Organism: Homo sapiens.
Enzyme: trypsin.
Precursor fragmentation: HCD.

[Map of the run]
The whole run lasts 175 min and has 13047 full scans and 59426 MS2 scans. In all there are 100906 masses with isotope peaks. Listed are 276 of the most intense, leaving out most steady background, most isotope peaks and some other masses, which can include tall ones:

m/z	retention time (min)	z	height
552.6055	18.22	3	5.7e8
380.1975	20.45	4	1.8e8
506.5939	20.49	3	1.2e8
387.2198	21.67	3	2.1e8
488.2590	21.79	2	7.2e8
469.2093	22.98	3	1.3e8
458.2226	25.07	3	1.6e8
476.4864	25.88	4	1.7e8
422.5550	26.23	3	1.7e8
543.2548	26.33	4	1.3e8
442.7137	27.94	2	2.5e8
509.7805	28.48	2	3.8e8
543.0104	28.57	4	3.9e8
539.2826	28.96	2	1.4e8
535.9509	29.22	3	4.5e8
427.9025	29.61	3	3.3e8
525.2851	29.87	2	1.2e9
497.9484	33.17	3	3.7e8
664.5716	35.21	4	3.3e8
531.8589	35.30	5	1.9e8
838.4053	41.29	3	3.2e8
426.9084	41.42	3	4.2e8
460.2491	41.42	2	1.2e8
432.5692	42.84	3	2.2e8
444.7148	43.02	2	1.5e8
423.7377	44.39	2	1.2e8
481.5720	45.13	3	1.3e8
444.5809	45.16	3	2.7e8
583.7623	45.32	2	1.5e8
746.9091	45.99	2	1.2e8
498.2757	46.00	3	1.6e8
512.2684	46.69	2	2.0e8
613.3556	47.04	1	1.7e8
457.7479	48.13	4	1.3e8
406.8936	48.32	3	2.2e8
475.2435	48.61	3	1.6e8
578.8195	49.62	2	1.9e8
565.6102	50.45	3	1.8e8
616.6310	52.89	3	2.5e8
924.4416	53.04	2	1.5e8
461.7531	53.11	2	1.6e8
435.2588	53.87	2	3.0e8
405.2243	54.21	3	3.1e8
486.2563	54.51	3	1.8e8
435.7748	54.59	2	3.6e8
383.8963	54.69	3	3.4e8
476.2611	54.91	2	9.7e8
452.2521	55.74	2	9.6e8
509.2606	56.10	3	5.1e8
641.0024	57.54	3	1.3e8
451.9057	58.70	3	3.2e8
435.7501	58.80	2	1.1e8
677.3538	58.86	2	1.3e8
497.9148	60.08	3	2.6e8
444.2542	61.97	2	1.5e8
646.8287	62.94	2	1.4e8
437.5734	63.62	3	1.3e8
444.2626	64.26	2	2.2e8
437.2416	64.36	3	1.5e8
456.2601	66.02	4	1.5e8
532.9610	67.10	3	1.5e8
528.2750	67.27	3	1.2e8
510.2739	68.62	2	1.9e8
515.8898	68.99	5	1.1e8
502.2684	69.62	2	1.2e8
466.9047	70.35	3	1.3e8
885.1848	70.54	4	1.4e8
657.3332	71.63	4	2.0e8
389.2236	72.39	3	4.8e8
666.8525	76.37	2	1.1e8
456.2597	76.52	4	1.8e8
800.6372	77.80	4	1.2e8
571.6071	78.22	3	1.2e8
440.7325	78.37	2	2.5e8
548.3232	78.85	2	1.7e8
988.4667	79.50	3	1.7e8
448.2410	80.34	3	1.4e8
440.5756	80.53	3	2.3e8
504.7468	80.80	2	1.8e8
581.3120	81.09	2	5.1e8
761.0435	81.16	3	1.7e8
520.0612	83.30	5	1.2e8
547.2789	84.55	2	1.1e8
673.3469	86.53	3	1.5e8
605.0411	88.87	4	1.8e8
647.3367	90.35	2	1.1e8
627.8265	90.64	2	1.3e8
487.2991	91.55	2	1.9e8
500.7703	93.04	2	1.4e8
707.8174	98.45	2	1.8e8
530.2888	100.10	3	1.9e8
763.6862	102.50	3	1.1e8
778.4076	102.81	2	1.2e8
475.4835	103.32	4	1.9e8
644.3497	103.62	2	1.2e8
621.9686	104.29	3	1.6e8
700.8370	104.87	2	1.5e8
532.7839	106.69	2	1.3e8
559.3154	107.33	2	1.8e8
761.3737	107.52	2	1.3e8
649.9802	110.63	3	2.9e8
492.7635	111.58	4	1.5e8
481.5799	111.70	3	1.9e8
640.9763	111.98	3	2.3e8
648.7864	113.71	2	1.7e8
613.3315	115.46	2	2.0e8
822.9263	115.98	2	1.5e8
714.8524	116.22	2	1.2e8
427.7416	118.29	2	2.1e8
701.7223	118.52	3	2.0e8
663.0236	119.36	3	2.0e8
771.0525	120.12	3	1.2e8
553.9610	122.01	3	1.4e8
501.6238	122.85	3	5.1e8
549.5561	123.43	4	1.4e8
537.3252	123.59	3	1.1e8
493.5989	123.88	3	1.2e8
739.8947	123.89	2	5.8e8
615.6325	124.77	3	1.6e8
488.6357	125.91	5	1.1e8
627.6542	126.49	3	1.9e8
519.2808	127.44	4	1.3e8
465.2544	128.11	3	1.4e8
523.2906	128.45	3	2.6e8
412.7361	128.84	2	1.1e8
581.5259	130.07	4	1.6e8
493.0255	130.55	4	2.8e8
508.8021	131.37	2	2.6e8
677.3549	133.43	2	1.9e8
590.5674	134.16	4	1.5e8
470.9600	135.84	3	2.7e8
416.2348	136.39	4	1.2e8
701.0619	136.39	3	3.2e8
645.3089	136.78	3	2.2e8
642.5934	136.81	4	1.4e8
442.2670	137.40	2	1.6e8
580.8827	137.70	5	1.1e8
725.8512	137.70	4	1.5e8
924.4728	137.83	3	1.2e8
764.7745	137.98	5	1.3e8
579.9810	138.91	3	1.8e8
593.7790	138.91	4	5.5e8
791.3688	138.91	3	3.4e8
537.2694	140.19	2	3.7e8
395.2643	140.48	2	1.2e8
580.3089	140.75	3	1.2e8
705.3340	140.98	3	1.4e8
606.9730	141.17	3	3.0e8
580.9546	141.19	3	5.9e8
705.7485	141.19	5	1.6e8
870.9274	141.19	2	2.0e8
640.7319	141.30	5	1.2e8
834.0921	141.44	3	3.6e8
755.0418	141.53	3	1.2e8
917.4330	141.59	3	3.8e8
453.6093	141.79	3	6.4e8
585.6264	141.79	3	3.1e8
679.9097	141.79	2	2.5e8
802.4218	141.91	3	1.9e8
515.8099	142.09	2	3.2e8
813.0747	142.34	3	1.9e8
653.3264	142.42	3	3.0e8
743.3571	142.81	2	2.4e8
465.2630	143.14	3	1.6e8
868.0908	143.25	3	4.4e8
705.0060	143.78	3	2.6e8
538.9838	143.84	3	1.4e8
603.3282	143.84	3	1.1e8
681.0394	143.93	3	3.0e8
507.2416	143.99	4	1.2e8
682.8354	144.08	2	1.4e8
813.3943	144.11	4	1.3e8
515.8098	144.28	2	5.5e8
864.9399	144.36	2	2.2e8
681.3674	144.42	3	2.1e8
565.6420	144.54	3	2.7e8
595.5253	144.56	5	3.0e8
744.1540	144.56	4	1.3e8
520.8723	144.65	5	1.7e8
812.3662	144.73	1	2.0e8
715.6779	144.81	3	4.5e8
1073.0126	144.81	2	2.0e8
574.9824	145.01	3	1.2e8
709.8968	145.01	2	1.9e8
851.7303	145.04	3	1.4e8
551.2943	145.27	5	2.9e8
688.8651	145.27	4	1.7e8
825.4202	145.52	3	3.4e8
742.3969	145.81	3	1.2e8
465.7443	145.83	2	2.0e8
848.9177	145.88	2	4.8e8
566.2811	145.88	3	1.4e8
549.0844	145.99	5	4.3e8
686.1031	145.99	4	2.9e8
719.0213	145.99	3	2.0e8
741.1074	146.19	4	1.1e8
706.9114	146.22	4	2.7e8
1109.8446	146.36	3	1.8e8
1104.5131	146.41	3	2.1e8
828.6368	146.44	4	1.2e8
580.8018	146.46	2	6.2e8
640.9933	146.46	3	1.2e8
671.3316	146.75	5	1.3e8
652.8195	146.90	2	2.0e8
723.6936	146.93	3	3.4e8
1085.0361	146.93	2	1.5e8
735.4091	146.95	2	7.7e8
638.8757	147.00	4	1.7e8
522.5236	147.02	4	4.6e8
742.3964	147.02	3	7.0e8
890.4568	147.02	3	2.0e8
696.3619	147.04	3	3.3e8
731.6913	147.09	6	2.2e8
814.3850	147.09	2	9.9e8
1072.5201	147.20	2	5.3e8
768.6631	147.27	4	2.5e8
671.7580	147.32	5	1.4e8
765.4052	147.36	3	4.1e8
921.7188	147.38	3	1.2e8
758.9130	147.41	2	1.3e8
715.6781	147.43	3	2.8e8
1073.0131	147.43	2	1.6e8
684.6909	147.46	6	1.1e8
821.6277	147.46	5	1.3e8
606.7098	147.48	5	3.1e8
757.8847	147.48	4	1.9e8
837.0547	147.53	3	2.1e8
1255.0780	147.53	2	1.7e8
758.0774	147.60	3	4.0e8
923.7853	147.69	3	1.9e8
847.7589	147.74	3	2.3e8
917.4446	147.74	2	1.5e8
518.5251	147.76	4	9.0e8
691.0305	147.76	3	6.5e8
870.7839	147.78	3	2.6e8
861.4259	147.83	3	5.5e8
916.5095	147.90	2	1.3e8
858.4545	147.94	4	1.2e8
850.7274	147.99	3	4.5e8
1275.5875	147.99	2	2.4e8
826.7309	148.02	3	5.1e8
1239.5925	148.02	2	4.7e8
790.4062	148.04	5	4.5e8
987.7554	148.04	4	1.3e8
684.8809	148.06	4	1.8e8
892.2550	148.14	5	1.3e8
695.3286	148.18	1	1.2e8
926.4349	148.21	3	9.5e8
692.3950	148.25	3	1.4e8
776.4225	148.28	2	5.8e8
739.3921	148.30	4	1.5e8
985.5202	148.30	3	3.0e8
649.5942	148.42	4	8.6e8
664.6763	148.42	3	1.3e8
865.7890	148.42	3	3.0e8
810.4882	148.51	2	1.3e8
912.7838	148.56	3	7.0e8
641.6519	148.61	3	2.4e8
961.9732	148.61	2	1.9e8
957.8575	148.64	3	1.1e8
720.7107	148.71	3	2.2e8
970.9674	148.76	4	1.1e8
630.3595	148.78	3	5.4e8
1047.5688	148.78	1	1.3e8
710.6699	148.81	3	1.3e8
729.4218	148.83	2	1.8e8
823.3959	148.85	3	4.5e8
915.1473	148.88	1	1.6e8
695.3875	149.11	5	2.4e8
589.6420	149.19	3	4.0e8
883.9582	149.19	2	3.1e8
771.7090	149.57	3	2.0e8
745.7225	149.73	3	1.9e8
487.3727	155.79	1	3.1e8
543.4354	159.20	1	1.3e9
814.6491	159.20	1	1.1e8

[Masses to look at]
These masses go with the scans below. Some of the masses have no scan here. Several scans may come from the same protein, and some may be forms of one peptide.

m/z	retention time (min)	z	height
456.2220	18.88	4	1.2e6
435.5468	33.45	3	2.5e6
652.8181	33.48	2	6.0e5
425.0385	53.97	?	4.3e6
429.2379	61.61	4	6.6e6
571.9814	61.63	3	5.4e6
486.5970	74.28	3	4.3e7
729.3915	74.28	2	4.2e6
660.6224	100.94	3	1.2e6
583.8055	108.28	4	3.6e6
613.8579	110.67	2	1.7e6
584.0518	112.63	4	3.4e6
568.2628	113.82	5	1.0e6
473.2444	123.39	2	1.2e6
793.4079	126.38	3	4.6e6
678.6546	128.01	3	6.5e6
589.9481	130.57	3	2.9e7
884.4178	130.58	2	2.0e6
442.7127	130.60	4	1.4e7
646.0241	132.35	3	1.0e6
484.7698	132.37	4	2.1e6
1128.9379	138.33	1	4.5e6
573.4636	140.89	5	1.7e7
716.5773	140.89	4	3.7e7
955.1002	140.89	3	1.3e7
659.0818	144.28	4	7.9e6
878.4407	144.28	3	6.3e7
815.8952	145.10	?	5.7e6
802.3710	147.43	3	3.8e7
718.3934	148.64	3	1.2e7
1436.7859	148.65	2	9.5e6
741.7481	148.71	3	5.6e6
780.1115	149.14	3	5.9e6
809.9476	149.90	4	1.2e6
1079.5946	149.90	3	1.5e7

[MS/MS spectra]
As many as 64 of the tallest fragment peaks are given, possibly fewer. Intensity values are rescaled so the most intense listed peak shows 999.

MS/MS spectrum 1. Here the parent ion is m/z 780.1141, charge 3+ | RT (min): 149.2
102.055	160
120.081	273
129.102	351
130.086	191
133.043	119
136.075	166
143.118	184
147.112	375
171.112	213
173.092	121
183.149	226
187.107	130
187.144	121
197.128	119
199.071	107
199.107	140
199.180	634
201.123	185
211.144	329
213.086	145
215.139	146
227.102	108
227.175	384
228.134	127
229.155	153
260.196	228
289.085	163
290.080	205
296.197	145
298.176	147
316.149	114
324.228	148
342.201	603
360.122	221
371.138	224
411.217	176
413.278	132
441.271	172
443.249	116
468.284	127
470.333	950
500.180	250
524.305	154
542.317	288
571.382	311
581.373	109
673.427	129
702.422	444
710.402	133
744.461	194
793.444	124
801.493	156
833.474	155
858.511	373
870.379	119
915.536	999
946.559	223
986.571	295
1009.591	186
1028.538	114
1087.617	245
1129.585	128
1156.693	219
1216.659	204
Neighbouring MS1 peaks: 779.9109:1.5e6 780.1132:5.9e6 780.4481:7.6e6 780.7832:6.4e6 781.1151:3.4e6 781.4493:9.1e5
Fragment annotation:
102.06 imm E
129.10 y_1-H2O
130.09 y_1-NH3
143.12 int LG-CO
147.11 y_1
171.11 int LG
173.09 int TA
183.15 int PL-CO
187.14 y_3(2+)
199.11 int TP
199.18 a_2
201.12 int VT
211.14 int PL
227.18 b_2
260.20 y_2
298.18 int VTP
316.15 int DVT
324.23 int PLI
342.20 b_3
413.28 a_4
441.27 b_4
468.28 int PLSLG
470.33 y_4
524.31 b_5-H2O
542.32 b_5
571.38 y_5
702.42 y_6
801.49 y_7
858.51 y_8
915.54 y_9
986.57 y_10
1009.59 b_10
1087.62 y_11
1216.66 y_12
Leading candidate: LLDVTPLSLGIETAGGVMTPLIK (0.99)
From: Heat shock-related 70 kDa protein 2 (HSPA2, P54652)

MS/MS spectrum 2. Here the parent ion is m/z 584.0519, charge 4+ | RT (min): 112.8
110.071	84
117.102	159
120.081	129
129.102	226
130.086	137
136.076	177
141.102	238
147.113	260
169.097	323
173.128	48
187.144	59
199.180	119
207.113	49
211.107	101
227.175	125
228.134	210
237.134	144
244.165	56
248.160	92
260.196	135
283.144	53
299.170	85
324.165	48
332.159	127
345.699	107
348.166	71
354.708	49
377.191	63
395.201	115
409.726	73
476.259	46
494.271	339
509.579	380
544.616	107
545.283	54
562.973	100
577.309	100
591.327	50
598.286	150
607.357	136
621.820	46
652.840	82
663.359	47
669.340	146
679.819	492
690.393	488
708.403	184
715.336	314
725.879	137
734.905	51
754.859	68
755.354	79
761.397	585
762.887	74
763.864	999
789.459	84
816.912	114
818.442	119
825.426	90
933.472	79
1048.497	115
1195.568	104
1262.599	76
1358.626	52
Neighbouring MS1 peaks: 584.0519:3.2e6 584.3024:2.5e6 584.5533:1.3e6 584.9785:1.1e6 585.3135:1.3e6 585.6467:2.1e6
Fragment annotation:
110.07 imm H
120.08 imm F
129.10 y_1-H2O
130.09 y_1-NH3
136.08 imm Y
141.10 int PA-CO
147.11 y_1
169.10 int PA
237.13 b_2
248.16 y_2
324.17 b_3
332.16 int PAY
345.70 b_7-H2O(2+)
354.71 b_7(2+)
377.19 b_4-H2O
395.20 b_4
409.73 y_7(2+)
476.26 b_5-H2O
494.27 b_5
509.58 y_13(3+)
598.29 y_10(2+)
607.36 b_6
679.82 y_11(2+)
690.39 b_7-H2O
708.40 b_7
715.34 y_12(2+)
754.86 y_13-H2O(2+)
755.35 y_13-NH3(2+)
763.86 y_13(2+)
789.46 b_8-H2O
818.44 y_7
933.47 y_8
1048.50 y_9
1195.57 y_10
1358.63 y_11
Leading candidate: VHSAVITVPAYFN(+0.98)DSQRQATK (0.99)
From: Heat shock-related 70 kDa protein 2 (HSPA2, P54652)

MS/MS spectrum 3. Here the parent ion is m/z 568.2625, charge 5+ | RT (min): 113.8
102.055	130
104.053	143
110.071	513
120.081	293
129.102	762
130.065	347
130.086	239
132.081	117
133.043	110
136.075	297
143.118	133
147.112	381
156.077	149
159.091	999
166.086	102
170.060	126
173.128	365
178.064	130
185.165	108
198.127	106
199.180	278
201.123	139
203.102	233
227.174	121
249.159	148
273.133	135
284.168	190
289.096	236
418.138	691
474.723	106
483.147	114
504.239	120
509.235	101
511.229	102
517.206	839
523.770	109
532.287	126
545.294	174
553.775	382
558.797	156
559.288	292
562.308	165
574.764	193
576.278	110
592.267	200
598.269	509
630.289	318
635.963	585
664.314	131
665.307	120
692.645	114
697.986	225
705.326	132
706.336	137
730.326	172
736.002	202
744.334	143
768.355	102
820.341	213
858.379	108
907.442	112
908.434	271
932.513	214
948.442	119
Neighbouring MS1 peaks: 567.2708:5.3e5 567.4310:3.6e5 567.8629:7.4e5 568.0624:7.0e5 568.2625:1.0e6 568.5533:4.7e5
Fragment annotation:
102.06 imm E
104.05 imm M
110.07 imm H
129.10 y_1-H2O
130.09 y_1-NH3
133.04 a_1
136.08 imm Y
147.11 y_1
159.09 imm W
284.17 y_2
289.10 b_2
418.14 b_3
474.72 y_7(2+)
517.21 b_4
574.76 y_9(2+)
576.28 y_4
598.27 y_14(3+)
630.29 b_5
635.96 y_15(3+)
697.99 y_16(3+)
705.33 y_5
706.34 y_5 13C
736.00 y_17(3+)
744.33 b_6
820.34 y_6
948.44 y_7
Leading candidate: C(+57.02)QEVINWLDRNQMAEKDEYEHK via the M+2 peak (0.95)
From: Heat shock-related 70 kDa protein 2 (HSPA2, P54652)

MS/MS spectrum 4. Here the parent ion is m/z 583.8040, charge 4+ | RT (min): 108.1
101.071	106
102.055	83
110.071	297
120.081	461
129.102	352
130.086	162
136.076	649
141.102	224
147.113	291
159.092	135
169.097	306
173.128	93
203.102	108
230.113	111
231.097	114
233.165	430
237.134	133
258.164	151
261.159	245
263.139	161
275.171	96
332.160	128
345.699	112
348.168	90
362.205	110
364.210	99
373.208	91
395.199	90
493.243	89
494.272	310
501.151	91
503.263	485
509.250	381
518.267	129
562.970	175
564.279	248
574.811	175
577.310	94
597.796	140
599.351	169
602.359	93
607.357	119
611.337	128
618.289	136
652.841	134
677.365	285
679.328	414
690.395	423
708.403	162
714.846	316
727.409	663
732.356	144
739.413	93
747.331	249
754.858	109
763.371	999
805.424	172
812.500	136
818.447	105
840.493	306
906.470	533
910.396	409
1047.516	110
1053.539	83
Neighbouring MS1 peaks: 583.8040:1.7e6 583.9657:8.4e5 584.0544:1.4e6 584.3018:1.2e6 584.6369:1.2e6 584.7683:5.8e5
Compared with scan 2, this peptide measures about 0.99 Da lighter. Shared peaks include that scan's b_2, b_4, b_5, b_6, b_7, y_1 and y_7. Moved by the same mass, divided by the ion's charge: that scan's y_9 to 1047.52, y_10(2+) to 597.80, y_11(2+) to 679.33, y_12(2+) to 714.85, y_13(2+) to 763.37.
Fragment annotation:
101.07 imm Q
110.07 imm H
120.08 imm F
129.10 y_1-H2O
130.09 y_1-NH3
136.08 imm Y
141.10 int PA-CO
147.11 y_1
169.10 int PA
237.13 b_2
332.16 int PAY
345.70 b_7-H2O(2+)
395.20 b_4
494.27 b_5
509.25 y_13(3+)
597.80 y_10(2+)
607.36 b_6
679.33 y_11(2+)
690.40 b_7-H2O
708.40 b_7
714.85 y_12(2+)
754.86 y_13-NH3(2+)
763.37 y_13(2+)
818.45 y_7
1047.52 y_9
Leading candidate: VHSAVITVPAYFNDSQRQATK (0.99)
From: Heat shock-related 70 kDa protein 2 (HSPA2, P54652)
Probable co-eluting peptide: IRLSEQIYEDPMQK, charge 3, m/z 583.97; its peaks: y_2 275.17, y_4 503.26, b_5 599.35, y_5 618.29, b_6 727.41, y_6 747.33, b_7 840.49, y_7 910.40

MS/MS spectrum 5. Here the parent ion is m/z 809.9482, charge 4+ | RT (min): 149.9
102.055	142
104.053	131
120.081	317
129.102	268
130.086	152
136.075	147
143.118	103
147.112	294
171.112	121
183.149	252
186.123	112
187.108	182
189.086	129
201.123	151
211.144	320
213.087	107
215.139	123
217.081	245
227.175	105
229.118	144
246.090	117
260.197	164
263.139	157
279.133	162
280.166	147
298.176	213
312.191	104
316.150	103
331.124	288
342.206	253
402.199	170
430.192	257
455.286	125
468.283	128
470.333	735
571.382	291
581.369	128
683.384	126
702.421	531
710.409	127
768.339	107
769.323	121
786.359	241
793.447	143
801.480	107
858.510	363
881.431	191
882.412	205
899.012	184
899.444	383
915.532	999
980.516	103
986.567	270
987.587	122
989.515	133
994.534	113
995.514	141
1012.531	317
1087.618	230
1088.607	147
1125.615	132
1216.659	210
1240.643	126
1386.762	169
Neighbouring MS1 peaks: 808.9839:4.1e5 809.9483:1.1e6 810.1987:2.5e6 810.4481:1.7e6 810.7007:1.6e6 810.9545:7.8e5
Compared with scan 1, this peptide measures about 898.44 Da heavier. Shared peaks include that scan's y_4, y_5, y_6, y_8, y_9, y_10, y_11 and y_12. Shifted by that mass: scan 1's b_2 to 1125.62 (b_10 here), b_3 to 1240.64 (b_11 here).
Fragment annotation:
102.06 imm E
104.05 imm M
129.10 y_1-H2O
130.09 y_1-NH3
143.12 int LG-CO
147.11 y_1
171.11 int LG
183.15 int PL-CO
189.09 a_2
201.12 int VT
211.14 int PL
217.08 b_2
227.18 int LL
229.12 int DL
260.20 y_2
280.17 int VTP-H2O
298.18 int VTP
312.19 int TPL
316.15 int DVT
331.12 b_3
402.20 a_4
430.19 b_4
455.29 int DLLL
468.28 int PLSLG
470.33 y_4
571.38 y_5
581.37 int PLSLGI
702.42 y_6
786.36 b_7
858.51 y_8
881.43 b_8-H2O
882.41 b_8-NH3
899.01 y_18(2+)
899.44 b_8
915.53 y_9
986.57 y_10
1012.53 b_9
1087.62 y_11
1125.62 b_10
1216.66 y_12
1240.64 b_11
1386.76 y_14
Leading candidate: SENVQDLLLLDVTPLSLGIETAGGVMTPLIK (0.99)
From: Heat shock-related 70 kDa protein 2 (HSPA2, P54652)

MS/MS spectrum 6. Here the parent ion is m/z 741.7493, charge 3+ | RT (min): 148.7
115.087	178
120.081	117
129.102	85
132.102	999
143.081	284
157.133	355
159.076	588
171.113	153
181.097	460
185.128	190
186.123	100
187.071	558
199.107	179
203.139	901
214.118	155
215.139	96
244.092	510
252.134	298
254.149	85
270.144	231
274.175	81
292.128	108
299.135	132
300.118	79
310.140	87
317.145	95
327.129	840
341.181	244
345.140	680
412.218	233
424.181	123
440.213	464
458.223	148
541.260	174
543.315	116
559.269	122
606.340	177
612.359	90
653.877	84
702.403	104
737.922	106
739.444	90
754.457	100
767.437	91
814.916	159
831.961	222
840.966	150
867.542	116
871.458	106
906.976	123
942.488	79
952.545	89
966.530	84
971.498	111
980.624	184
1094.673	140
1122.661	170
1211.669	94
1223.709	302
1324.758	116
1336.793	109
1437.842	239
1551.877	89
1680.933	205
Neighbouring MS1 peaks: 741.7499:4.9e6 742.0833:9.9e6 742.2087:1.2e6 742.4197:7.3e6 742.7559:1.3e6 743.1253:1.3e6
Fragment annotation:
115.09 int AA-CO
132.10 y_1
143.08 int AA
159.08 a_2
171.11 int GL
181.10 int PT-H2O
185.13 y_2-H2O
186.12 int NV-CO
187.07 b_2
199.11 int PT
203.14 y_2
214.12 int NV
215.14 int TI
244.09 b_3
252.13 int PTA-H2O
270.14 int PTA
274.18 y_3
317.15 a_4
327.13 b_4-H2O
341.18 int PTAA
345.14 b_4
412.22 int PTAAA
440.21 b_5-H2O
458.22 b_5
541.26 b_6-H2O
543.32 y_6
559.27 b_6
606.34 b_12(2+)
653.88 b_13-H2O(2+)
767.44 b_15-H2O(2+)
831.96 b_16-H2O(2+)
840.97 b_16(2+)
942.49 b_10
966.53 b_19-H2O(2+)
1211.67 b_12
1324.76 b_13
1437.84 b_14
1551.88 b_15
1680.93 b_16
Leading candidate: DAGTITGLNVLRIINEPTAAAI (0.99)
From: Heat shock-related 70 kDa protein 2 (HSPA2, P54652)

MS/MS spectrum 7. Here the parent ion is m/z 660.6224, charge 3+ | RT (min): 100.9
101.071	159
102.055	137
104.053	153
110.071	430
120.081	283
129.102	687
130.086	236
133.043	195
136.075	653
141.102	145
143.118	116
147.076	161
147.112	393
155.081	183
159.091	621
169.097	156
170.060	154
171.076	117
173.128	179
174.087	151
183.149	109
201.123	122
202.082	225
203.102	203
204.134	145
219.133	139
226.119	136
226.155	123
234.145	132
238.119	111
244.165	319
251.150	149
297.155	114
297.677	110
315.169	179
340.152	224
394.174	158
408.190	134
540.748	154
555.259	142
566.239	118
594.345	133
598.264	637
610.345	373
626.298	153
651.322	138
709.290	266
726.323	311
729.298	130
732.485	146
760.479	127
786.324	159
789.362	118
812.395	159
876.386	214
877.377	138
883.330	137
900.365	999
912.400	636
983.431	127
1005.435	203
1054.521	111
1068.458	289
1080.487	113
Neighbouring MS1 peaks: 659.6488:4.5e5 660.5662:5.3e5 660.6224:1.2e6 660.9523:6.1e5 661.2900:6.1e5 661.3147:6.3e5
Fragment annotation:
101.07 imm Q
120.08 imm F
129.10 y_1-H2O
130.09 y_1-NH3
133.04 imm C(cam)
136.08 imm Y
147.11 y_1
159.09 imm W
169.10 b_2-NH3
234.15 y_2
394.17 y_3
540.75 y_9(2+)
566.24 b_5
598.26 y_5
709.29 y_6-NH3
726.32 y_6
729.30 b_6
786.32 b_7
883.33 b_8-NH3
900.37 b_8
912.40 y_7
983.43 y_8
1068.46 b_10
1080.49 y_9
Leading candidate: KGC(+57.02)GYYGNPAWQGFC(+57.02)SK (0.99)
From: Rab5 GDP/GTP exchange factor (RABGEF1, Q9UJ41)

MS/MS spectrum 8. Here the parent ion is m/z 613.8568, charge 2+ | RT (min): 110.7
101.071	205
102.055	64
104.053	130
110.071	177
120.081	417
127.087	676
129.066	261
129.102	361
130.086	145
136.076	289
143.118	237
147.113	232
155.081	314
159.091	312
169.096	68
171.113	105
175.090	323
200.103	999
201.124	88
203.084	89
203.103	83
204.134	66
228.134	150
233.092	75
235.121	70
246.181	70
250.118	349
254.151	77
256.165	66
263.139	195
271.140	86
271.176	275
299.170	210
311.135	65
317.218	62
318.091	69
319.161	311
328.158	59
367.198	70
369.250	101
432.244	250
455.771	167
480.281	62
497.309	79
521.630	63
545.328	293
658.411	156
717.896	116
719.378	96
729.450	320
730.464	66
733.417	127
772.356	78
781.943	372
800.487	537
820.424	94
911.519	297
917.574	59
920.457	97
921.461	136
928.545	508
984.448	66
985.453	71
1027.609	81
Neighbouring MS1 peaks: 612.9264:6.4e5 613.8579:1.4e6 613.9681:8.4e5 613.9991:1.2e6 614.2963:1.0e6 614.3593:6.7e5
Fragment annotation:
101.07 a_2
129.07 b_2
129.10 y_1-H2O
130.09 y_1-NH3
143.12 int AV-CO
147.11 y_1
171.11 int AV
200.10 b_3
228.13 int VQ
256.17 int AAI
271.14 int QAA
271.18 a_4
299.17 b_4
319.16 y_3
369.25 int AAIL
432.24 y_4
455.77 y_9-H2O(2+)
545.33 y_5
658.41 y_6
729.45 y_7
800.49 y_8
911.52 y_9-NH3
928.55 y_9
1027.61 y_10
Leading candidate: GAAVQAAILIGDK (0.99)
From: Heat shock-related 70 kDa protein 2 (HSPA2, P54652)

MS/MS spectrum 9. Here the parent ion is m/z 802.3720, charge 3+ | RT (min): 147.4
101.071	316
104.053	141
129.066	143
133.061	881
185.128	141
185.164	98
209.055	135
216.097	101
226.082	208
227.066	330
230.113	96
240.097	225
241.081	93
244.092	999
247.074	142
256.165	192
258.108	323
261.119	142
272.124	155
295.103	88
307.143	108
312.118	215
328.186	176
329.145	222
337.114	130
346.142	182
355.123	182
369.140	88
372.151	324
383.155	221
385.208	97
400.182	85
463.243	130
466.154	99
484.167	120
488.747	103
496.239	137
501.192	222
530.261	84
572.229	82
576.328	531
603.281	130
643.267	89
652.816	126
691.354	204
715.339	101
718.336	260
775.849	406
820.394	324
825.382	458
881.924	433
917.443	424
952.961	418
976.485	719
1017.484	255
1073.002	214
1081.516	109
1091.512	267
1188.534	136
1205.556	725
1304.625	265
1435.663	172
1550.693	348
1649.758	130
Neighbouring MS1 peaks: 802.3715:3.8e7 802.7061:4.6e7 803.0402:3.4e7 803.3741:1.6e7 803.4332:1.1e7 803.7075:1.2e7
Fragment annotation:
101.07 imm Q
104.05 imm M
185.13 int AL
216.10 a_2
226.08 b_2-H2O
227.07 b_2-NH3
230.11 int QE-CO
240.10 int QE-H2O
244.09 b_2
247.07 int DM
256.17 int AAL
258.11 int QE
272.12 int EAA
307.14 y_2
328.19 int LVD
329.15 int QEA
346.14 int VDM
355.12 b_3-NH3
372.15 b_3
385.21 int EAAL
400.18 int QEAA
463.24 y_3
484.17 b_4-NH3
488.75 y_8(2+)
501.19 b_4
572.23 b_5
576.33 y_4
603.28 y_10(2+)
643.27 b_6
652.82 y_11(2+)
691.35 y_5
718.34 y_12(2+)
775.85 y_13(2+)
820.39 y_6
825.38 y_14(2+)
881.92 y_15(2+)
917.44 y_16(2+)
952.96 y_17(2+)
976.49 y_8
1017.48 y_18(2+)
1073.00 y_19-NH3(2+)
1081.52 y_19(2+)
1091.51 y_9
1188.53 y_10-NH3
1205.56 y_10
1304.63 y_11
1435.66 y_12
1550.69 y_13
1649.76 y_14
Leading candidate: DQQEAALVDMVNDGVEDLRC(+57.02)K (0.99)
From: Glutathione S-transferase P (GSTP1, P09211)

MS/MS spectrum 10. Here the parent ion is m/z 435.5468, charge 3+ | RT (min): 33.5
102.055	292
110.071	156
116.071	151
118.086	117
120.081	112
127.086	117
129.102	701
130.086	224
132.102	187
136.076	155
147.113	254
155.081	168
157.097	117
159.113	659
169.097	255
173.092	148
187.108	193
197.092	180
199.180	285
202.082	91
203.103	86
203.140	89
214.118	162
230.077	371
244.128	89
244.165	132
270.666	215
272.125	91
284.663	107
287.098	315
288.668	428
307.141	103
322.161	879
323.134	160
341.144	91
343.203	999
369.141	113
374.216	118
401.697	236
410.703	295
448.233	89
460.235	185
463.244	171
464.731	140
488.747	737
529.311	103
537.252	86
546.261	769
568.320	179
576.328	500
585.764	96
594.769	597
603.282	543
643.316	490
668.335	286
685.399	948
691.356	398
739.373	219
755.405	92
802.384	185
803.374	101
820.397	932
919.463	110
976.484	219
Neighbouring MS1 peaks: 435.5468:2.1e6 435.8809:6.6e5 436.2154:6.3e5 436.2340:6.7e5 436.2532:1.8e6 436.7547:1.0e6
Against scan 9, this peptide measures about 1100.48 Da lighter. Recurring here: scan 9's y_2, y_3, y_4, y_5, y_6, y_8, y_8(2+) and y_10(2+).
Fragment annotation:
102.06 imm E
129.10 y_1-H2O
130.09 y_1-NH3
147.11 y_1
157.10 int GV
197.09 b_2-NH3
202.08 int ND-CO
214.12 b_2
230.08 int ND
272.13 int DGV
287.10 int NDG
288.67 y_4(2+)
307.14 y_2
369.14 b_4-NH3
401.70 y_6-H2O(2+)
410.70 y_6(2+)
460.24 y_7(2+)
463.24 y_3
488.75 y_8(2+)
537.25 y_9-H2O(2+)
546.26 y_9(2+)
576.33 y_4
594.77 y_10-NH3(2+)
603.28 y_10(2+)
691.36 y_5
802.38 y_6-H2O
803.37 y_6-NH3
820.40 y_6
919.46 y_7
976.48 y_8
Leading candidate: VNDGVEDLRC(+57.02)K (0.99)
From: Glutathione S-transferase P (GSTP1, P09211)

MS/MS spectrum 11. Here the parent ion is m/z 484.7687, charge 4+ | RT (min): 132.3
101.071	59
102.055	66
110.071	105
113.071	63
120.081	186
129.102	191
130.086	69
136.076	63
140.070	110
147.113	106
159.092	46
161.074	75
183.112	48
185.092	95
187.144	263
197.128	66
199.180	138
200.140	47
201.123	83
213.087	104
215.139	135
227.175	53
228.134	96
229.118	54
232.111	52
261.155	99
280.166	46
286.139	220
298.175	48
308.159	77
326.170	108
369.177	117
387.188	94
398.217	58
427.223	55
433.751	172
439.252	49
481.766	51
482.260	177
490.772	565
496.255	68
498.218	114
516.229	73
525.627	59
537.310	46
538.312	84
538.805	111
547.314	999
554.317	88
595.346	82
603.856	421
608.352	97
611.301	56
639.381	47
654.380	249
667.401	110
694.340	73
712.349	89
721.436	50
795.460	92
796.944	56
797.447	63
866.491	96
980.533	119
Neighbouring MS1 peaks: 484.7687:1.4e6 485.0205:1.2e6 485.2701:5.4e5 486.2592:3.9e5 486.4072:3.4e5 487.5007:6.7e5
Fragment annotation:
101.07 imm Q
102.06 a_1
110.07 imm H
129.10 y_1-H2O
130.09 y_1-NH3
147.11 y_1
187.14 int TI-CO
197.13 int TI-H2O
199.18 int IL-CO
200.14 int LN-CO
201.12 int DL-CO
213.09 b_2-H2O
215.14 int TI
227.18 int IL
228.13 int LN
229.12 int DL
261.16 y_3
286.14 int IGD
326.17 b_3-H2O
387.19 int TIGD
398.22 y_4
433.75 y_8(2+)
482.26 y_9-NH3(2+)
490.77 y_9(2+)
498.22 b_5-H2O
516.23 b_5
538.81 y_10-NH3(2+)
547.31 y_10(2+)
554.32 y_5
595.35 y_11-NH3(2+)
603.86 y_11(2+)
611.30 b_6-H2O
654.38 y_12(2+)
667.40 y_6
712.35 b_7-H2O
795.46 y_7
796.94 y_15(2+)
797.45 y_15(2+) 13C
866.49 y_8
980.53 y_9
Leading candidate: ETIGDLTILNAQLRHGGK (0.99)
From: Contactin-2 (CNTN2, Q02246)

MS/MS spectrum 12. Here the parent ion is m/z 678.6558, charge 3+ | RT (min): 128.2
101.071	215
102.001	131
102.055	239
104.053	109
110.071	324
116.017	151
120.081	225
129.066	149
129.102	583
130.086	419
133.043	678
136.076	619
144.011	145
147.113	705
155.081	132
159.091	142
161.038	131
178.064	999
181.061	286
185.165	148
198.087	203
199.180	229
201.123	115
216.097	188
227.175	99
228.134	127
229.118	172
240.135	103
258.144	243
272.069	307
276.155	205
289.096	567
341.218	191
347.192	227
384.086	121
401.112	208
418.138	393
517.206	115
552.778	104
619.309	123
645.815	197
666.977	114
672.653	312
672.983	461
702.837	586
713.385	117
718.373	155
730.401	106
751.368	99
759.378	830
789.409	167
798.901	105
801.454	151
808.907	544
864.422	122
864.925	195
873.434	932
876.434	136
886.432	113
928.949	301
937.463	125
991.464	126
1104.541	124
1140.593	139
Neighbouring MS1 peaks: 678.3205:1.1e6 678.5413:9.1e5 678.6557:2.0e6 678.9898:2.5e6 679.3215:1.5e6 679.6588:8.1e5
Fragment annotation:
101.07 imm Q
102.06 imm E
104.05 imm M
129.10 y_1-H2O
130.09 y_1-NH3
133.04 a_1
147.11 y_1
159.09 imm W
201.12 int EV-CO
228.13 int IN
229.12 int EV
258.14 y_2-H2O
272.07 b_2-NH3
276.16 y_2
289.10 b_2
347.19 y_3
401.11 b_3-NH3
418.14 b_3
517.21 b_4
552.78 y_9(2+)
645.82 y_10(2+)
672.65 parent-H2O(3+)
672.98 parent-NH3(3+)
702.84 y_11(2+)
759.38 y_12(2+)
808.91 y_13(2+)
864.42 y_14-H2O(2+)
864.93 y_14-NH3(2+)
873.43 y_14(2+)
876.43 y_7
928.95 y_15-NH3(2+)
937.46 y_15(2+)
991.46 y_8
1104.54 y_9
Leading candidate: C(+57.02)QEVINWLDRNQMAEK (0.99)
From: Heat shock-related 70 kDa protein 2 (HSPA2, P54652)

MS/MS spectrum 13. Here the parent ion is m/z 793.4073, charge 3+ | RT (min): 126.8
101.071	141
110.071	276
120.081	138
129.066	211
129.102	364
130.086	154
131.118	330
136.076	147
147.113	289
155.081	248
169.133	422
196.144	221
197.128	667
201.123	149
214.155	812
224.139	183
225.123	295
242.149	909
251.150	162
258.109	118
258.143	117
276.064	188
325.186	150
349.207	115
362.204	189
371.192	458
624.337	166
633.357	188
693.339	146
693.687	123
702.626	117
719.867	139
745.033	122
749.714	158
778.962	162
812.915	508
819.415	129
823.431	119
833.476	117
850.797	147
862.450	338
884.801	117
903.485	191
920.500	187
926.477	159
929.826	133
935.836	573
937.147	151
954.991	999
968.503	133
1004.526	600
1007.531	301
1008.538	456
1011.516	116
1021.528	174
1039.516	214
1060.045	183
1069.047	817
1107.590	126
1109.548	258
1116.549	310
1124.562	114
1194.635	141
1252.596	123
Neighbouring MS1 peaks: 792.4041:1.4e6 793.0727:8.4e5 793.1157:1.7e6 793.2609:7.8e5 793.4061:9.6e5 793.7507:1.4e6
Fragment annotation:
101.07 imm Q
120.08 imm F
129.10 y_1-H2O
130.09 y_1-NH3
147.11 y_1
201.12 int SL
214.16 a_2
224.14 b_2-H2O
225.12 b_2-NH3
242.15 b_2
258.11 int QE
349.21 y_3
371.19 b_3
624.34 y_5
719.87 y_13(2+)
812.92 y_15(2+)
823.43 b_8-H2O
862.45 y_16(2+)
926.48 y_17(2+)
954.99 y_18(2+)
1004.53 y_19(2+)
1060.05 y_20-H2O(2+)
1069.05 y_20(2+)
1124.56 y_21-NH3(2+)
Leading candidate: LQEVGQVSVSLQRASGDFQTTK (0.90)
From: Integrin alpha-V (ITGAV, P06756)
Probable co-eluting peptide: LHLGSSLDSSNASVSSSLSLASQK, charge 3, m/z 792.41; its peaks: b_2 251.15, y_3 362.20, y_6 633.36, y_8 833.48, y_9 920.50, y_10 1007.53

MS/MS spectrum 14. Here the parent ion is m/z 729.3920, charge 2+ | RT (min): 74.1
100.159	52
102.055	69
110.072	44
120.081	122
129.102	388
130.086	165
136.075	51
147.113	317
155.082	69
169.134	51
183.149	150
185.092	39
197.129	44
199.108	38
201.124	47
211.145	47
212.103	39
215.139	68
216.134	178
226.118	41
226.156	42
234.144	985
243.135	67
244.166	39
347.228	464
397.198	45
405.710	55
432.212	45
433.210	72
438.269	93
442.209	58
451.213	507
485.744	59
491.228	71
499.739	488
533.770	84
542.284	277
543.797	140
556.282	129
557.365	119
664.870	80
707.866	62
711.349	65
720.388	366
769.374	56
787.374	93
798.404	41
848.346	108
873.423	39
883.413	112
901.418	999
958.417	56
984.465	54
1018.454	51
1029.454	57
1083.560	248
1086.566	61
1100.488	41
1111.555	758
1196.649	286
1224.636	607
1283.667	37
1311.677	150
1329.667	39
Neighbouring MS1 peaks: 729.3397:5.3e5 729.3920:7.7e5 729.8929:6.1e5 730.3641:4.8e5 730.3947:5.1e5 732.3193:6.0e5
Fragment annotation:
102.06 a_1
129.10 y_1-H2O
130.09 y_1-NH3
147.11 y_1
183.15 int PI-CO
201.12 int IS
211.15 int PI
212.10 int NP
215.14 a_2
216.13 y_2-H2O
234.14 y_2
243.14 b_2
347.23 y_3
438.27 int NPII
442.21 b_7-H2O(2+)
451.21 b_7(2+)
491.23 b_8-NH3(2+)
499.74 b_8(2+)
556.28 b_9(2+)
557.37 y_5
664.87 y_11(2+)
720.39 parent-H2O(2+)
787.37 b_6
873.42 a_7
883.41 b_7-H2O
901.42 b_7
1083.56 a_9
1111.56 b_9
1196.65 a_10
1224.64 b_10
1283.67 a_11
1311.68 b_11
Leading candidate: ELERVC(+57.02)NPIISK (0.99)
From: Heat shock-related 70 kDa protein 2 (HSPA2, P54652)

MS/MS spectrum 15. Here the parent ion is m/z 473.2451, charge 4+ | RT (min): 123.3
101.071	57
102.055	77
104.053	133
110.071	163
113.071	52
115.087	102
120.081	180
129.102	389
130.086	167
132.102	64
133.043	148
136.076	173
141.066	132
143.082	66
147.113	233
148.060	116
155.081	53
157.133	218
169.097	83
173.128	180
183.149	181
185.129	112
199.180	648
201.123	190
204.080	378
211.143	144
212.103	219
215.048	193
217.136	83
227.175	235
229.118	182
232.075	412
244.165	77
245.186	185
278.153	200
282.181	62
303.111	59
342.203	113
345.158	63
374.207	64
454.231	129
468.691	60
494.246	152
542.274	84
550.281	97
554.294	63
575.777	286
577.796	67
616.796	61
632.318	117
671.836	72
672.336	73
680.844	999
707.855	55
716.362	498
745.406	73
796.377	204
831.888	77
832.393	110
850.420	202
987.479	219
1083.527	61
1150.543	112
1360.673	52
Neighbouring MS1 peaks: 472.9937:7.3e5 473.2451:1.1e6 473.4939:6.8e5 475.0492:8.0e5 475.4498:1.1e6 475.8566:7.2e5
Fragment annotation:
102.06 imm E
104.05 imm M
110.07 imm H
129.10 y_1-H2O
130.09 y_1-NH3
133.04 imm C(cam)
136.08 imm Y
147.11 y_1
157.13 int LA-CO
169.10 int AP
183.15 int PL-CO
185.13 int LA
199.18 a_2
204.08 int AC(+57.02)-CO
211.14 int PL
227.18 b_2
232.08 int AC(+57.02)
278.15 y_2
282.18 int APL
303.11 int AC(+57.02)A
345.16 int LAC(+57.02)
374.21 int PLY
454.23 y_10(3+)
494.25 y_7(2+)
575.78 y_8(2+)
632.32 y_9(2+)
671.84 y_10-H2O(2+)
672.34 y_10-NH3(2+)
680.84 y_10(2+)
707.86 y_11-NH3(2+)
716.36 y_11(2+)
796.38 y_12(2+)
831.89 y_13(2+)
832.39 y_13(2+) 13C
850.42 y_6
987.48 y_7
1150.54 y_8
1360.67 y_10
Leading candidate: ILAC(+57.02)APLYHWRTEMK via the M+1 peak (0.99)
From: Integrin alpha-V (ITGAV, P06756)

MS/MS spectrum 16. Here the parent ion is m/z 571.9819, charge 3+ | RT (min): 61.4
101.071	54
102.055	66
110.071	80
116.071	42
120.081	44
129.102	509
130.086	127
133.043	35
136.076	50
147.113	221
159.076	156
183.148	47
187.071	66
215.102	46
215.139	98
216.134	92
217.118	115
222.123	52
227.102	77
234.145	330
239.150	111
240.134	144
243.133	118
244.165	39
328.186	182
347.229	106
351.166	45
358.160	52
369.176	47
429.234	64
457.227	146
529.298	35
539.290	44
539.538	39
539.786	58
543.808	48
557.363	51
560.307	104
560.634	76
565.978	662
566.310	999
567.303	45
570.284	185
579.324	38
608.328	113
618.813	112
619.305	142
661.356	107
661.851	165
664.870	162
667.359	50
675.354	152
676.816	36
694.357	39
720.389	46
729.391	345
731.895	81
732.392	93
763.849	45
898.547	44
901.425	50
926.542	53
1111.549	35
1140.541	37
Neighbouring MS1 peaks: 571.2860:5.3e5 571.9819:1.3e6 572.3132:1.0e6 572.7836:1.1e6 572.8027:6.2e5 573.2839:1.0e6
Relative to scan 14, the neutral mass is about 256.15 Da heavier. Recurring here: that scan's y_1, y_2, y_3, y_5 and y_11(2+).
Fragment annotation:
101.07 a_1
102.06 imm E
120.08 b_2-H2O(2+)
129.10 y_1-H2O
130.09 y_1-NH3
133.04 imm C(cam)
147.11 y_1
215.14 int EL-CO
216.13 y_2-H2O
217.12 y_2-NH3
234.15 y_2
239.15 b_2-H2O
240.13 b_2-NH3
243.13 int EL
347.23 y_3
369.18 b_3-NH3
529.30 y_13(3+)
543.81 y_9(2+)
557.36 y_5
565.98 parent-H2O(3+)
566.31 parent-NH3(3+)
570.28 b_9-H2O(2+)
608.33 y_10(2+)
618.81 b_10-H2O(2+)
619.31 b_10-NH3(2+)
664.87 y_11(2+)
675.35 b_11-H2O(2+)
720.39 y_12-H2O(2+)
729.39 y_12(2+)
731.90 b_12-H2O(2+)
732.39 b_12-NH3(2+)
1140.54 b_9-NH3
Leading candidate: QKELERVC(+57.02)NPIISK (0.99)
From: Heat shock-related 70 kDa protein 2 (HSPA2, P54652)

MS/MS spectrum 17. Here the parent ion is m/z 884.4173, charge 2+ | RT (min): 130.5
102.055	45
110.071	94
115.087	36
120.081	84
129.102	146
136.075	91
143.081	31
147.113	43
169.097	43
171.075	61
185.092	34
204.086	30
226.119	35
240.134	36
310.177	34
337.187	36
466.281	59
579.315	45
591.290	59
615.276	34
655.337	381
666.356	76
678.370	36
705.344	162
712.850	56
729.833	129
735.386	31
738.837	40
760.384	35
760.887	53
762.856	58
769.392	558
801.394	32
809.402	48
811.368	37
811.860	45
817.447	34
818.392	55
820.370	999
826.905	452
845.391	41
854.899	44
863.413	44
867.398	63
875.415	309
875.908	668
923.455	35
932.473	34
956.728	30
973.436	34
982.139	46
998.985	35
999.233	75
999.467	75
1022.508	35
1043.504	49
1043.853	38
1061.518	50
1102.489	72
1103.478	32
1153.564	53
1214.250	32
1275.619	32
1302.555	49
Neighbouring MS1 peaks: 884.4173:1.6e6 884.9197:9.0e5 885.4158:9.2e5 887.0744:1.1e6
Fragment annotation:
102.06 imm E
129.10 y_1-H2O
136.08 imm Y
147.11 y_1
310.18 y_2
466.28 y_3
615.28 b_5
655.34 y_10(2+)
666.36 y_5
712.85 y_11(2+)
729.83 b_12(2+)
760.38 y_12-H2O(2+)
760.89 y_12-NH3(2+)
769.39 y_12(2+)
811.37 b_13(2+)
818.39 y_13-NH3(2+)
826.91 y_13(2+)
845.39 b_7
875.42 parent-H2O(2+)
875.91 parent-NH3(2+)
923.46 y_7
973.44 b_8
1102.49 b_9
1153.56 y_9
1302.56 b_11
Leading candidate: DDIDRMVQEAERYK (0.99)
From: Heat shock-related 70 kDa protein 2 (HSPA2, P54652)

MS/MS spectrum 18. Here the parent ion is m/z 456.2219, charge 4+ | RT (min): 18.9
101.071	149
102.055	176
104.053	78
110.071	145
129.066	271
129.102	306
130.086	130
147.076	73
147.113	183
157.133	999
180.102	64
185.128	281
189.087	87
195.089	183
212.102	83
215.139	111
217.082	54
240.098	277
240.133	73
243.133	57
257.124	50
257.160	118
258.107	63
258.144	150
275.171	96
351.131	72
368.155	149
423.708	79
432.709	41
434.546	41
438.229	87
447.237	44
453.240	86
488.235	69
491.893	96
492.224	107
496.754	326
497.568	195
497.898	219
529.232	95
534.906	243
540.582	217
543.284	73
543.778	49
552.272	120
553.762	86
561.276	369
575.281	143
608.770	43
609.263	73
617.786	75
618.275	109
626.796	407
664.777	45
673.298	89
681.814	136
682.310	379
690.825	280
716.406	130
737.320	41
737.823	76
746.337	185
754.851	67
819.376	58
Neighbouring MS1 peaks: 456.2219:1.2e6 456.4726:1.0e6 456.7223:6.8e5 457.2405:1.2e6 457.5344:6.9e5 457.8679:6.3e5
Fragment annotation:
101.07 imm Q
102.06 imm E
104.05 imm M
110.07 imm H
129.10 y_1-H2O
130.09 y_1-NH3
147.11 y_1
157.13 a_2
185.13 b_2
189.09 int ES-CO
215.14 int LE-CO
217.08 int ES
240.10 int EQ-H2O
243.13 int LE
257.12 int QQ
257.16 y_2-H2O
258.11 int EQ
258.14 y_2-NH3
275.17 y_2
453.24 y_7(2+)
496.75 y_8(2+)
552.27 b_5-H2O
561.28 y_9(2+)
617.79 y_10-H2O(2+)
626.80 y_10(2+)
681.81 y_11-H2O(2+)
682.31 y_11-NH3(2+)
690.83 y_11(2+)
746.34 y_12-NH3(2+)
754.85 y_12(2+)
819.38 y_13(2+)
Leading candidate: ALEQQMESHREAHQK (0.99)
From: Kinesin heavy chain isoform 5C (KIF5C, O60282)

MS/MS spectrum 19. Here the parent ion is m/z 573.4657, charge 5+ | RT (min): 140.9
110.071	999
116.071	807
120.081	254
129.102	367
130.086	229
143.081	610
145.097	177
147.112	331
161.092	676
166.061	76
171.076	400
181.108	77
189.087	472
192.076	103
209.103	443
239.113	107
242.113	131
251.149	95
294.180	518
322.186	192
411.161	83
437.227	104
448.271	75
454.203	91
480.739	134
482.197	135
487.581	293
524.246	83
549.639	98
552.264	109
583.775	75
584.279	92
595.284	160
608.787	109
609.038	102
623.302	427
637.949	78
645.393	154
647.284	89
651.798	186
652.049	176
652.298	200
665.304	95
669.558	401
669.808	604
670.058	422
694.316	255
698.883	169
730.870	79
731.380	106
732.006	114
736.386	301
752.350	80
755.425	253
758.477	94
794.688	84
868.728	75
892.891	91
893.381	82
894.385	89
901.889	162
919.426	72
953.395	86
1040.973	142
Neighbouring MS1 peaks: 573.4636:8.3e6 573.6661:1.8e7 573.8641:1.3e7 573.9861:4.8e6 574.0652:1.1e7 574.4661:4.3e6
Fragment annotation:
110.07 imm H
120.08 imm F
129.10 y_1-H2O
130.09 y_1-NH3
147.11 y_1
161.09 a_2
171.08 b_2-H2O
189.09 b_2
239.11 int TH
242.11 b_3-H2O
251.15 int HL
294.18 y_2
322.19 int HLA
411.16 int GDTH
437.23 y_7(2+)
480.74 y_8(2+)
487.58 y_12(3+)
552.26 y_4
623.30 y_5
694.32 y_18(3+)
730.87 y_12(2+)
732.01 y_19(3+)
736.39 y_6
868.73 y_23(3+)
919.43 y_15(2+)
1040.97 y_18(2+)
Leading candidate: STAGDTHLGGEDFDNRMVSHLAEEFK (0.99)
From: Heat shock-related 70 kDa protein 2 (HSPA2, P54652)

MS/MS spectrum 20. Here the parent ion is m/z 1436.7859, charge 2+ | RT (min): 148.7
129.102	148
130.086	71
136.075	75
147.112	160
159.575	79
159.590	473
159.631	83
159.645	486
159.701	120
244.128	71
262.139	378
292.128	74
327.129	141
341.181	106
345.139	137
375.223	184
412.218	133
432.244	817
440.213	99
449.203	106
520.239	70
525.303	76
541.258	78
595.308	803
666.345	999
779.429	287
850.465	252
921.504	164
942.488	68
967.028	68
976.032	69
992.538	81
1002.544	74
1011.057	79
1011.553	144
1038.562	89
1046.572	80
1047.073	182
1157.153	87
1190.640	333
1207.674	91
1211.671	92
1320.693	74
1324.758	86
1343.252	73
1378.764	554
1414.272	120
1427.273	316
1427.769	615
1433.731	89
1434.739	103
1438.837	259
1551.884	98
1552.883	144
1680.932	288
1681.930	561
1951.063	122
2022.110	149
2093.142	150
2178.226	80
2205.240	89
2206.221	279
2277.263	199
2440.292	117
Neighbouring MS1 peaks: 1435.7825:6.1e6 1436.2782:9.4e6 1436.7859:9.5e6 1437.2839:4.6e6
Fragment annotation:
129.10 y_1-H2O
130.09 y_1-NH3
136.08 imm Y
147.11 y_1
244.13 y_2-H2O
262.14 y_2
292.13 int AYG
327.13 b_4-H2O
341.18 int PTAA
345.14 b_4
375.22 y_3
412.22 int PTAAA
432.24 y_4
440.21 b_5-H2O
449.20 int YGLD
525.30 int PTAAAI
541.26 b_6-H2O
595.31 y_5
666.35 y_6
779.43 y_7
850.47 y_8
921.50 y_9
942.49 b_10
967.03 b_19-H2O(2+)
976.03 b_19(2+)
992.54 y_10
1002.54 b_20-H2O(2+)
1011.55 b_20(2+)
1038.56 b_11-NH3
1047.07 b_21(2+)
1157.15 y_22(2+)
1190.64 y_12
1207.67 y_23(2+)
1211.67 b_12
1324.76 b_13
1343.25 y_26(2+)
1378.76 y_27(2+)
1427.27 parent-H2O(2+)
1427.77 parent-NH3(2+)
1434.74 y_14
1552.88 b_15
1681.93 b_16
1951.06 b_19
2022.11 b_20
2093.14 b_21
2178.23 a_22
2206.22 b_22
2277.26 b_23
2440.29 b_24
Leading candidate: DAGTITGLNVLRIIN(+0.98)EPTAAAIAYGLDK via the M+1 peak (0.90)
From: Heat shock-related 70 kDa protein 2 (HSPA2, P54652)

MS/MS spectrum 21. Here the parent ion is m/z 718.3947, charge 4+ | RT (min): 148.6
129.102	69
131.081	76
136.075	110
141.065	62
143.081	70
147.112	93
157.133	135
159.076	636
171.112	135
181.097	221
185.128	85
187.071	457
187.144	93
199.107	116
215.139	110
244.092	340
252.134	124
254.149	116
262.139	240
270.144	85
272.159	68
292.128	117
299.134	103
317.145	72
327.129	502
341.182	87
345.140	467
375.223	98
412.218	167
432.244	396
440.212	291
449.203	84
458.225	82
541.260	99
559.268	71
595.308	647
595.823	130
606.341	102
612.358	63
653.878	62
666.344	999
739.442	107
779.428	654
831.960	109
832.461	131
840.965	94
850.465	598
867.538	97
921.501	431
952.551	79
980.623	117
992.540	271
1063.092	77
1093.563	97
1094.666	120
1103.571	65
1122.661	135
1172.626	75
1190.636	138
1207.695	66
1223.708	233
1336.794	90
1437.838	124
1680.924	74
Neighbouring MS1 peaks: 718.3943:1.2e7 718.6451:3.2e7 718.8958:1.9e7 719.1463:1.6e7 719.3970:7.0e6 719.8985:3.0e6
Compared with scan 6, the neutral mass is about 647.32 Da heavier. Shared peaks include that scan's b_3, b_4, b_5, b_6, b_12(2+), b_14, b_16 and b_16(2+). Moved by the same mass: that scan's y_1 to 779.43 (y_7 here), y_2 to 850.47 (y_8 here), y_3 to 921.50 (y_9 here), y_6 to 1190.64 (y_12 here).
Fragment annotation:
129.10 y_1-H2O
136.08 imm Y
143.08 int AA
147.11 y_1
157.13 int AI-CO
159.08 a_2
171.11 int GL
181.10 int PT-H2O
185.13 int AI
187.07 b_2
187.14 int TI-CO
199.11 int PT
215.14 int TI
244.09 b_3
252.13 int PTA-H2O
254.15 int GTI-H2O
262.14 y_2
270.14 int PTA
272.16 int GTI
292.13 int AYG
317.15 a_4
327.13 b_4-H2O
341.18 int PTAA
345.14 b_4
375.22 y_3
412.22 int PTAAA
432.24 y_4
440.21 b_5-H2O
449.20 int YGLD
458.23 b_5
541.26 b_6-H2O
559.27 b_6
595.31 y_5
595.82 y_12(2+)
606.34 b_12(2+)
653.88 b_13-H2O(2+)
666.34 y_6
779.43 y_7
831.96 b_16-H2O(2+)
832.46 y_8-H2O
840.97 b_16(2+)
850.47 y_8
921.50 y_9
992.54 y_10
1063.09 y_20-NH3(2+)
1172.63 y_12-H2O
1190.64 y_12
1437.84 b_14
1680.92 b_16
Leading candidate: DAGTITGLNVLRIINEPTAAAIAYGLDK (0.99)
From: Heat shock-related 70 kDa protein 2 (HSPA2, P54652)

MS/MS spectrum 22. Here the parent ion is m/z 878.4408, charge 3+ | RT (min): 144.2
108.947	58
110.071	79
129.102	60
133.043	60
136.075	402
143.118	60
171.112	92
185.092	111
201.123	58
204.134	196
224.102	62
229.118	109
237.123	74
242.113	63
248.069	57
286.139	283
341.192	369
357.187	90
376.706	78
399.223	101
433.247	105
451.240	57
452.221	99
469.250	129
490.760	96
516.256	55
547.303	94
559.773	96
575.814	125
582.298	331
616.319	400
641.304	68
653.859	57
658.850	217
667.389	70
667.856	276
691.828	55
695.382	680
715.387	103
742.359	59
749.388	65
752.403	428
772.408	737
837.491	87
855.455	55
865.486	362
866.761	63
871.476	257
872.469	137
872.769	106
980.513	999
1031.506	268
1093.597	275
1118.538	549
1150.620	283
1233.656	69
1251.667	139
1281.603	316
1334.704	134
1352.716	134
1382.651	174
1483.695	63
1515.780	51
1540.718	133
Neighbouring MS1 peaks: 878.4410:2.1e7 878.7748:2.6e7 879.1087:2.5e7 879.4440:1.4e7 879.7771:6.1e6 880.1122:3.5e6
Fragment annotation:
110.07 imm H
129.10 y_1-H2O
133.04 imm C(cam)
136.08 imm Y
143.12 int IG-CO
171.11 int IG
201.12 int ID-CO
204.13 y_2
229.12 int ID
248.07 int SC(+57.02)
286.14 int GID
341.19 y_3
357.19 b_3
376.71 b_8(2+)
399.22 int IGID
433.25 b_9(2+)
451.24 y_4-H2O
452.22 y_4-NH3
469.25 y_4
490.76 b_10(2+)
516.26 y_9(2+)
547.30 b_11(2+)
559.77 y_10(2+)
575.81 b_12(2+)
582.30 b_6
616.32 y_5
641.30 y_11(2+)
667.39 a_7
667.86 b_14-H2O(2+)
691.83 y_12(2+)
695.38 b_7
715.39 y_6
742.36 y_13(2+)
749.39 b_15-H2O(2+)
752.40 b_8
772.41 y_7
837.49 a_9
865.49 b_9
871.48 y_8
872.77 parent-NH3(3+)
980.51 b_10
1031.51 y_9
1093.60 b_11
1118.54 y_10
1150.62 b_12
1233.66 b_13-H2O
1251.67 b_13
1281.60 y_11
1334.70 b_14-H2O
1352.72 b_14
1382.65 y_12
1483.70 y_13
1515.78 b_15
1540.72 y_14
Leading candidate: (+42.01)-SARGPAIGIDLGTTYSC(+57.02)VGVFQHGK (0.99)
From: Heat shock-related 70 kDa protein 2 (HSPA2, P54652)

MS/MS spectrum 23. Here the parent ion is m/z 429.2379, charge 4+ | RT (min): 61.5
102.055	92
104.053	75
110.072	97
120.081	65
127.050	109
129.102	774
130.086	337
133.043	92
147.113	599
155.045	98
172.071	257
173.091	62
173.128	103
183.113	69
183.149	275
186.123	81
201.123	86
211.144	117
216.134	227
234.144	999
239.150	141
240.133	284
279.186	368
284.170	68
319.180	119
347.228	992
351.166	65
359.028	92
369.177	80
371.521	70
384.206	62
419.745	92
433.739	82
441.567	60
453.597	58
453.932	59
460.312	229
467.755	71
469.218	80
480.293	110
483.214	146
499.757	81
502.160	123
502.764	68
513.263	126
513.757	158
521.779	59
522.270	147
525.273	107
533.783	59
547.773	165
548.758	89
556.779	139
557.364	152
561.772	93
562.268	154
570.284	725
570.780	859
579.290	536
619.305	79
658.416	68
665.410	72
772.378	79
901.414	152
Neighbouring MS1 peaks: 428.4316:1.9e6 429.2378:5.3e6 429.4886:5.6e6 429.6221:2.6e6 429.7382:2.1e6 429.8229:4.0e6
Same neutral mass as scan 16, at another charge and at about the same time. Shared peaks include that scan's y_1, y_2, y_3 and y_5.
Fragment annotation:
102.06 imm E
120.08 b_2-H2O(2+)
129.10 y_1-H2O
130.09 y_1-NH3
133.04 imm C(cam)
147.11 y_1
173.13 int IS-CO
183.11 int IS-H2O
183.15 int PI-CO
201.12 int IS
211.14 int PI
216.13 y_2-H2O
234.14 y_2
239.15 b_2-H2O
240.13 b_2-NH3
279.19 y_5(2+)
347.23 y_3
369.18 b_3-NH3
384.21 b_6-NH3(2+)
433.74 b_7-NH3(2+)
460.31 y_4
513.26 b_8-H2O(2+)
513.76 b_8-NH3(2+)
522.27 b_8(2+)
557.36 y_5
570.28 b_9-H2O(2+)
570.78 b_9-NH3(2+)
579.29 b_9(2+)
619.31 b_10-NH3(2+)
Leading candidate: QKELERVC(+57.02)NPIISK (0.90)
From: Heat shock-related 70 kDa protein 2 (HSPA2, P54652)

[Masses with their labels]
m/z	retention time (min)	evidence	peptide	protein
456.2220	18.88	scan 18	ALEQQMESHREAHQK	KIF5C
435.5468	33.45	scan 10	VNDGVEDLRC(+57.02)K	GSTP1
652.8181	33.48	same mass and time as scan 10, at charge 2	VNDGVEDLRC(+57.02)K	GSTP1
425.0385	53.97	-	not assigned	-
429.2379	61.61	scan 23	QKELERVC(+57.02)NPIISK	HSPA2
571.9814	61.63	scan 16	QKELERVC(+57.02)NPIISK	HSPA2
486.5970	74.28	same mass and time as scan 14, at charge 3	ELERVC(+57.02)NPIISK	HSPA2
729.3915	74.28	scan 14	ELERVC(+57.02)NPIISK	HSPA2
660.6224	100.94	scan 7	KGC(+57.02)GYYGNPAWQGFC(+57.02)SK	RABGEF1
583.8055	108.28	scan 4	VHSAVITVPAYFNDSQRQATK	HSPA2
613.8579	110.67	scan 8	GAAVQAAILIGDK	HSPA2
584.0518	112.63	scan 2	VHSAVITVPAYFN(+0.98)DSQRQATK	HSPA2
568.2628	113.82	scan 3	C(+57.02)QEVINWLDRNQMAEKDEYEHK via the M+2 peak	HSPA2
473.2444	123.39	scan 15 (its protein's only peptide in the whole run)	ILAC(+57.02)APLYHWRTEMK via the M+1 peak	ITGAV (rests on one peptide)
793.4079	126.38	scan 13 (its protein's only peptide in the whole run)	LQEVGQVSVSLQRASGDFQTTK	ITGAV (rests on one peptide)
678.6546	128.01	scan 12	C(+57.02)QEVINWLDRNQMAEK	HSPA2
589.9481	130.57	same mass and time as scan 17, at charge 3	DDIDRMVQEAERYK	HSPA2
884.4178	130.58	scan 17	DDIDRMVQEAERYK	HSPA2
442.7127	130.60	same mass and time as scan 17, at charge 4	DDIDRMVQEAERYK	HSPA2
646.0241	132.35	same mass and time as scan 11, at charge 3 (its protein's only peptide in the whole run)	ETIGDLTILNAQLRHGGK	CNTN2 (rests on one peptide)
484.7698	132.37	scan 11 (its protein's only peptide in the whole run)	ETIGDLTILNAQLRHGGK	CNTN2 (rests on one peptide)
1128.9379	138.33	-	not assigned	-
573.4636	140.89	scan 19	STAGDTHLGGEDFDNRMVSHLAEEFK	HSPA2
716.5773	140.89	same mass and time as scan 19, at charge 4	STAGDTHLGGEDFDNRMVSHLAEEFK	HSPA2
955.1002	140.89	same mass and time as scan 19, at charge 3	STAGDTHLGGEDFDNRMVSHLAEEFK	HSPA2
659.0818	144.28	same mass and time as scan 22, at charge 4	(+42.01)-SARGPAIGIDLGTTYSC(+57.02)VGVFQHGK	HSPA2
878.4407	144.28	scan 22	(+42.01)-SARGPAIGIDLGTTYSC(+57.02)VGVFQHGK	HSPA2
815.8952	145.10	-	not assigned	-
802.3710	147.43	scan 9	DQQEAALVDMVNDGVEDLRC(+57.02)K	GSTP1
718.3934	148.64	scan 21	DAGTITGLNVLRIINEPTAAAIAYGLDK	HSPA2
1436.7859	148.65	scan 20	DAGTITGLNVLRIIN(+0.98)EPTAAAIAYGLDK via the M+1 peak	HSPA2
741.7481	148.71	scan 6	DAGTITGLNVLRIINEPTAAAI	HSPA2
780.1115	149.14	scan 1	LLDVTPLSLGIETAGGVMTPLIK	HSPA2
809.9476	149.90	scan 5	SENVQDLLLLDVTPLSLGIETAGGVMTPLIK	HSPA2
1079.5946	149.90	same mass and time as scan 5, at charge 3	SENVQDLLLLDVTPLSLGIETAGGVMTPLIK	HSPA2

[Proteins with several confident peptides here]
- Scans 1, 2, 3, 4, 5, 6, 8, 12, 14, 16, 17, 19, 20, 21, 22 and 23: 13 peptides of Heat shock-related 70 kDa protein 2 (HSPA2, P54652). These scans cover residues 2-26, 140-188, 224-249, 375-418, 516-529 and 577-612 of its 639 residues.
- Scans 9 and 10: 2 peptides of Glutathione S-transferase P (GSTP1, P09211). These scans cover residues 83-103 of its 210 residues.
- Scans 13 and 15: 2 peptides of Integrin alpha-V (ITGAV, P06756). These scans cover residues 135-149 and 339-360 of its 1048 residues.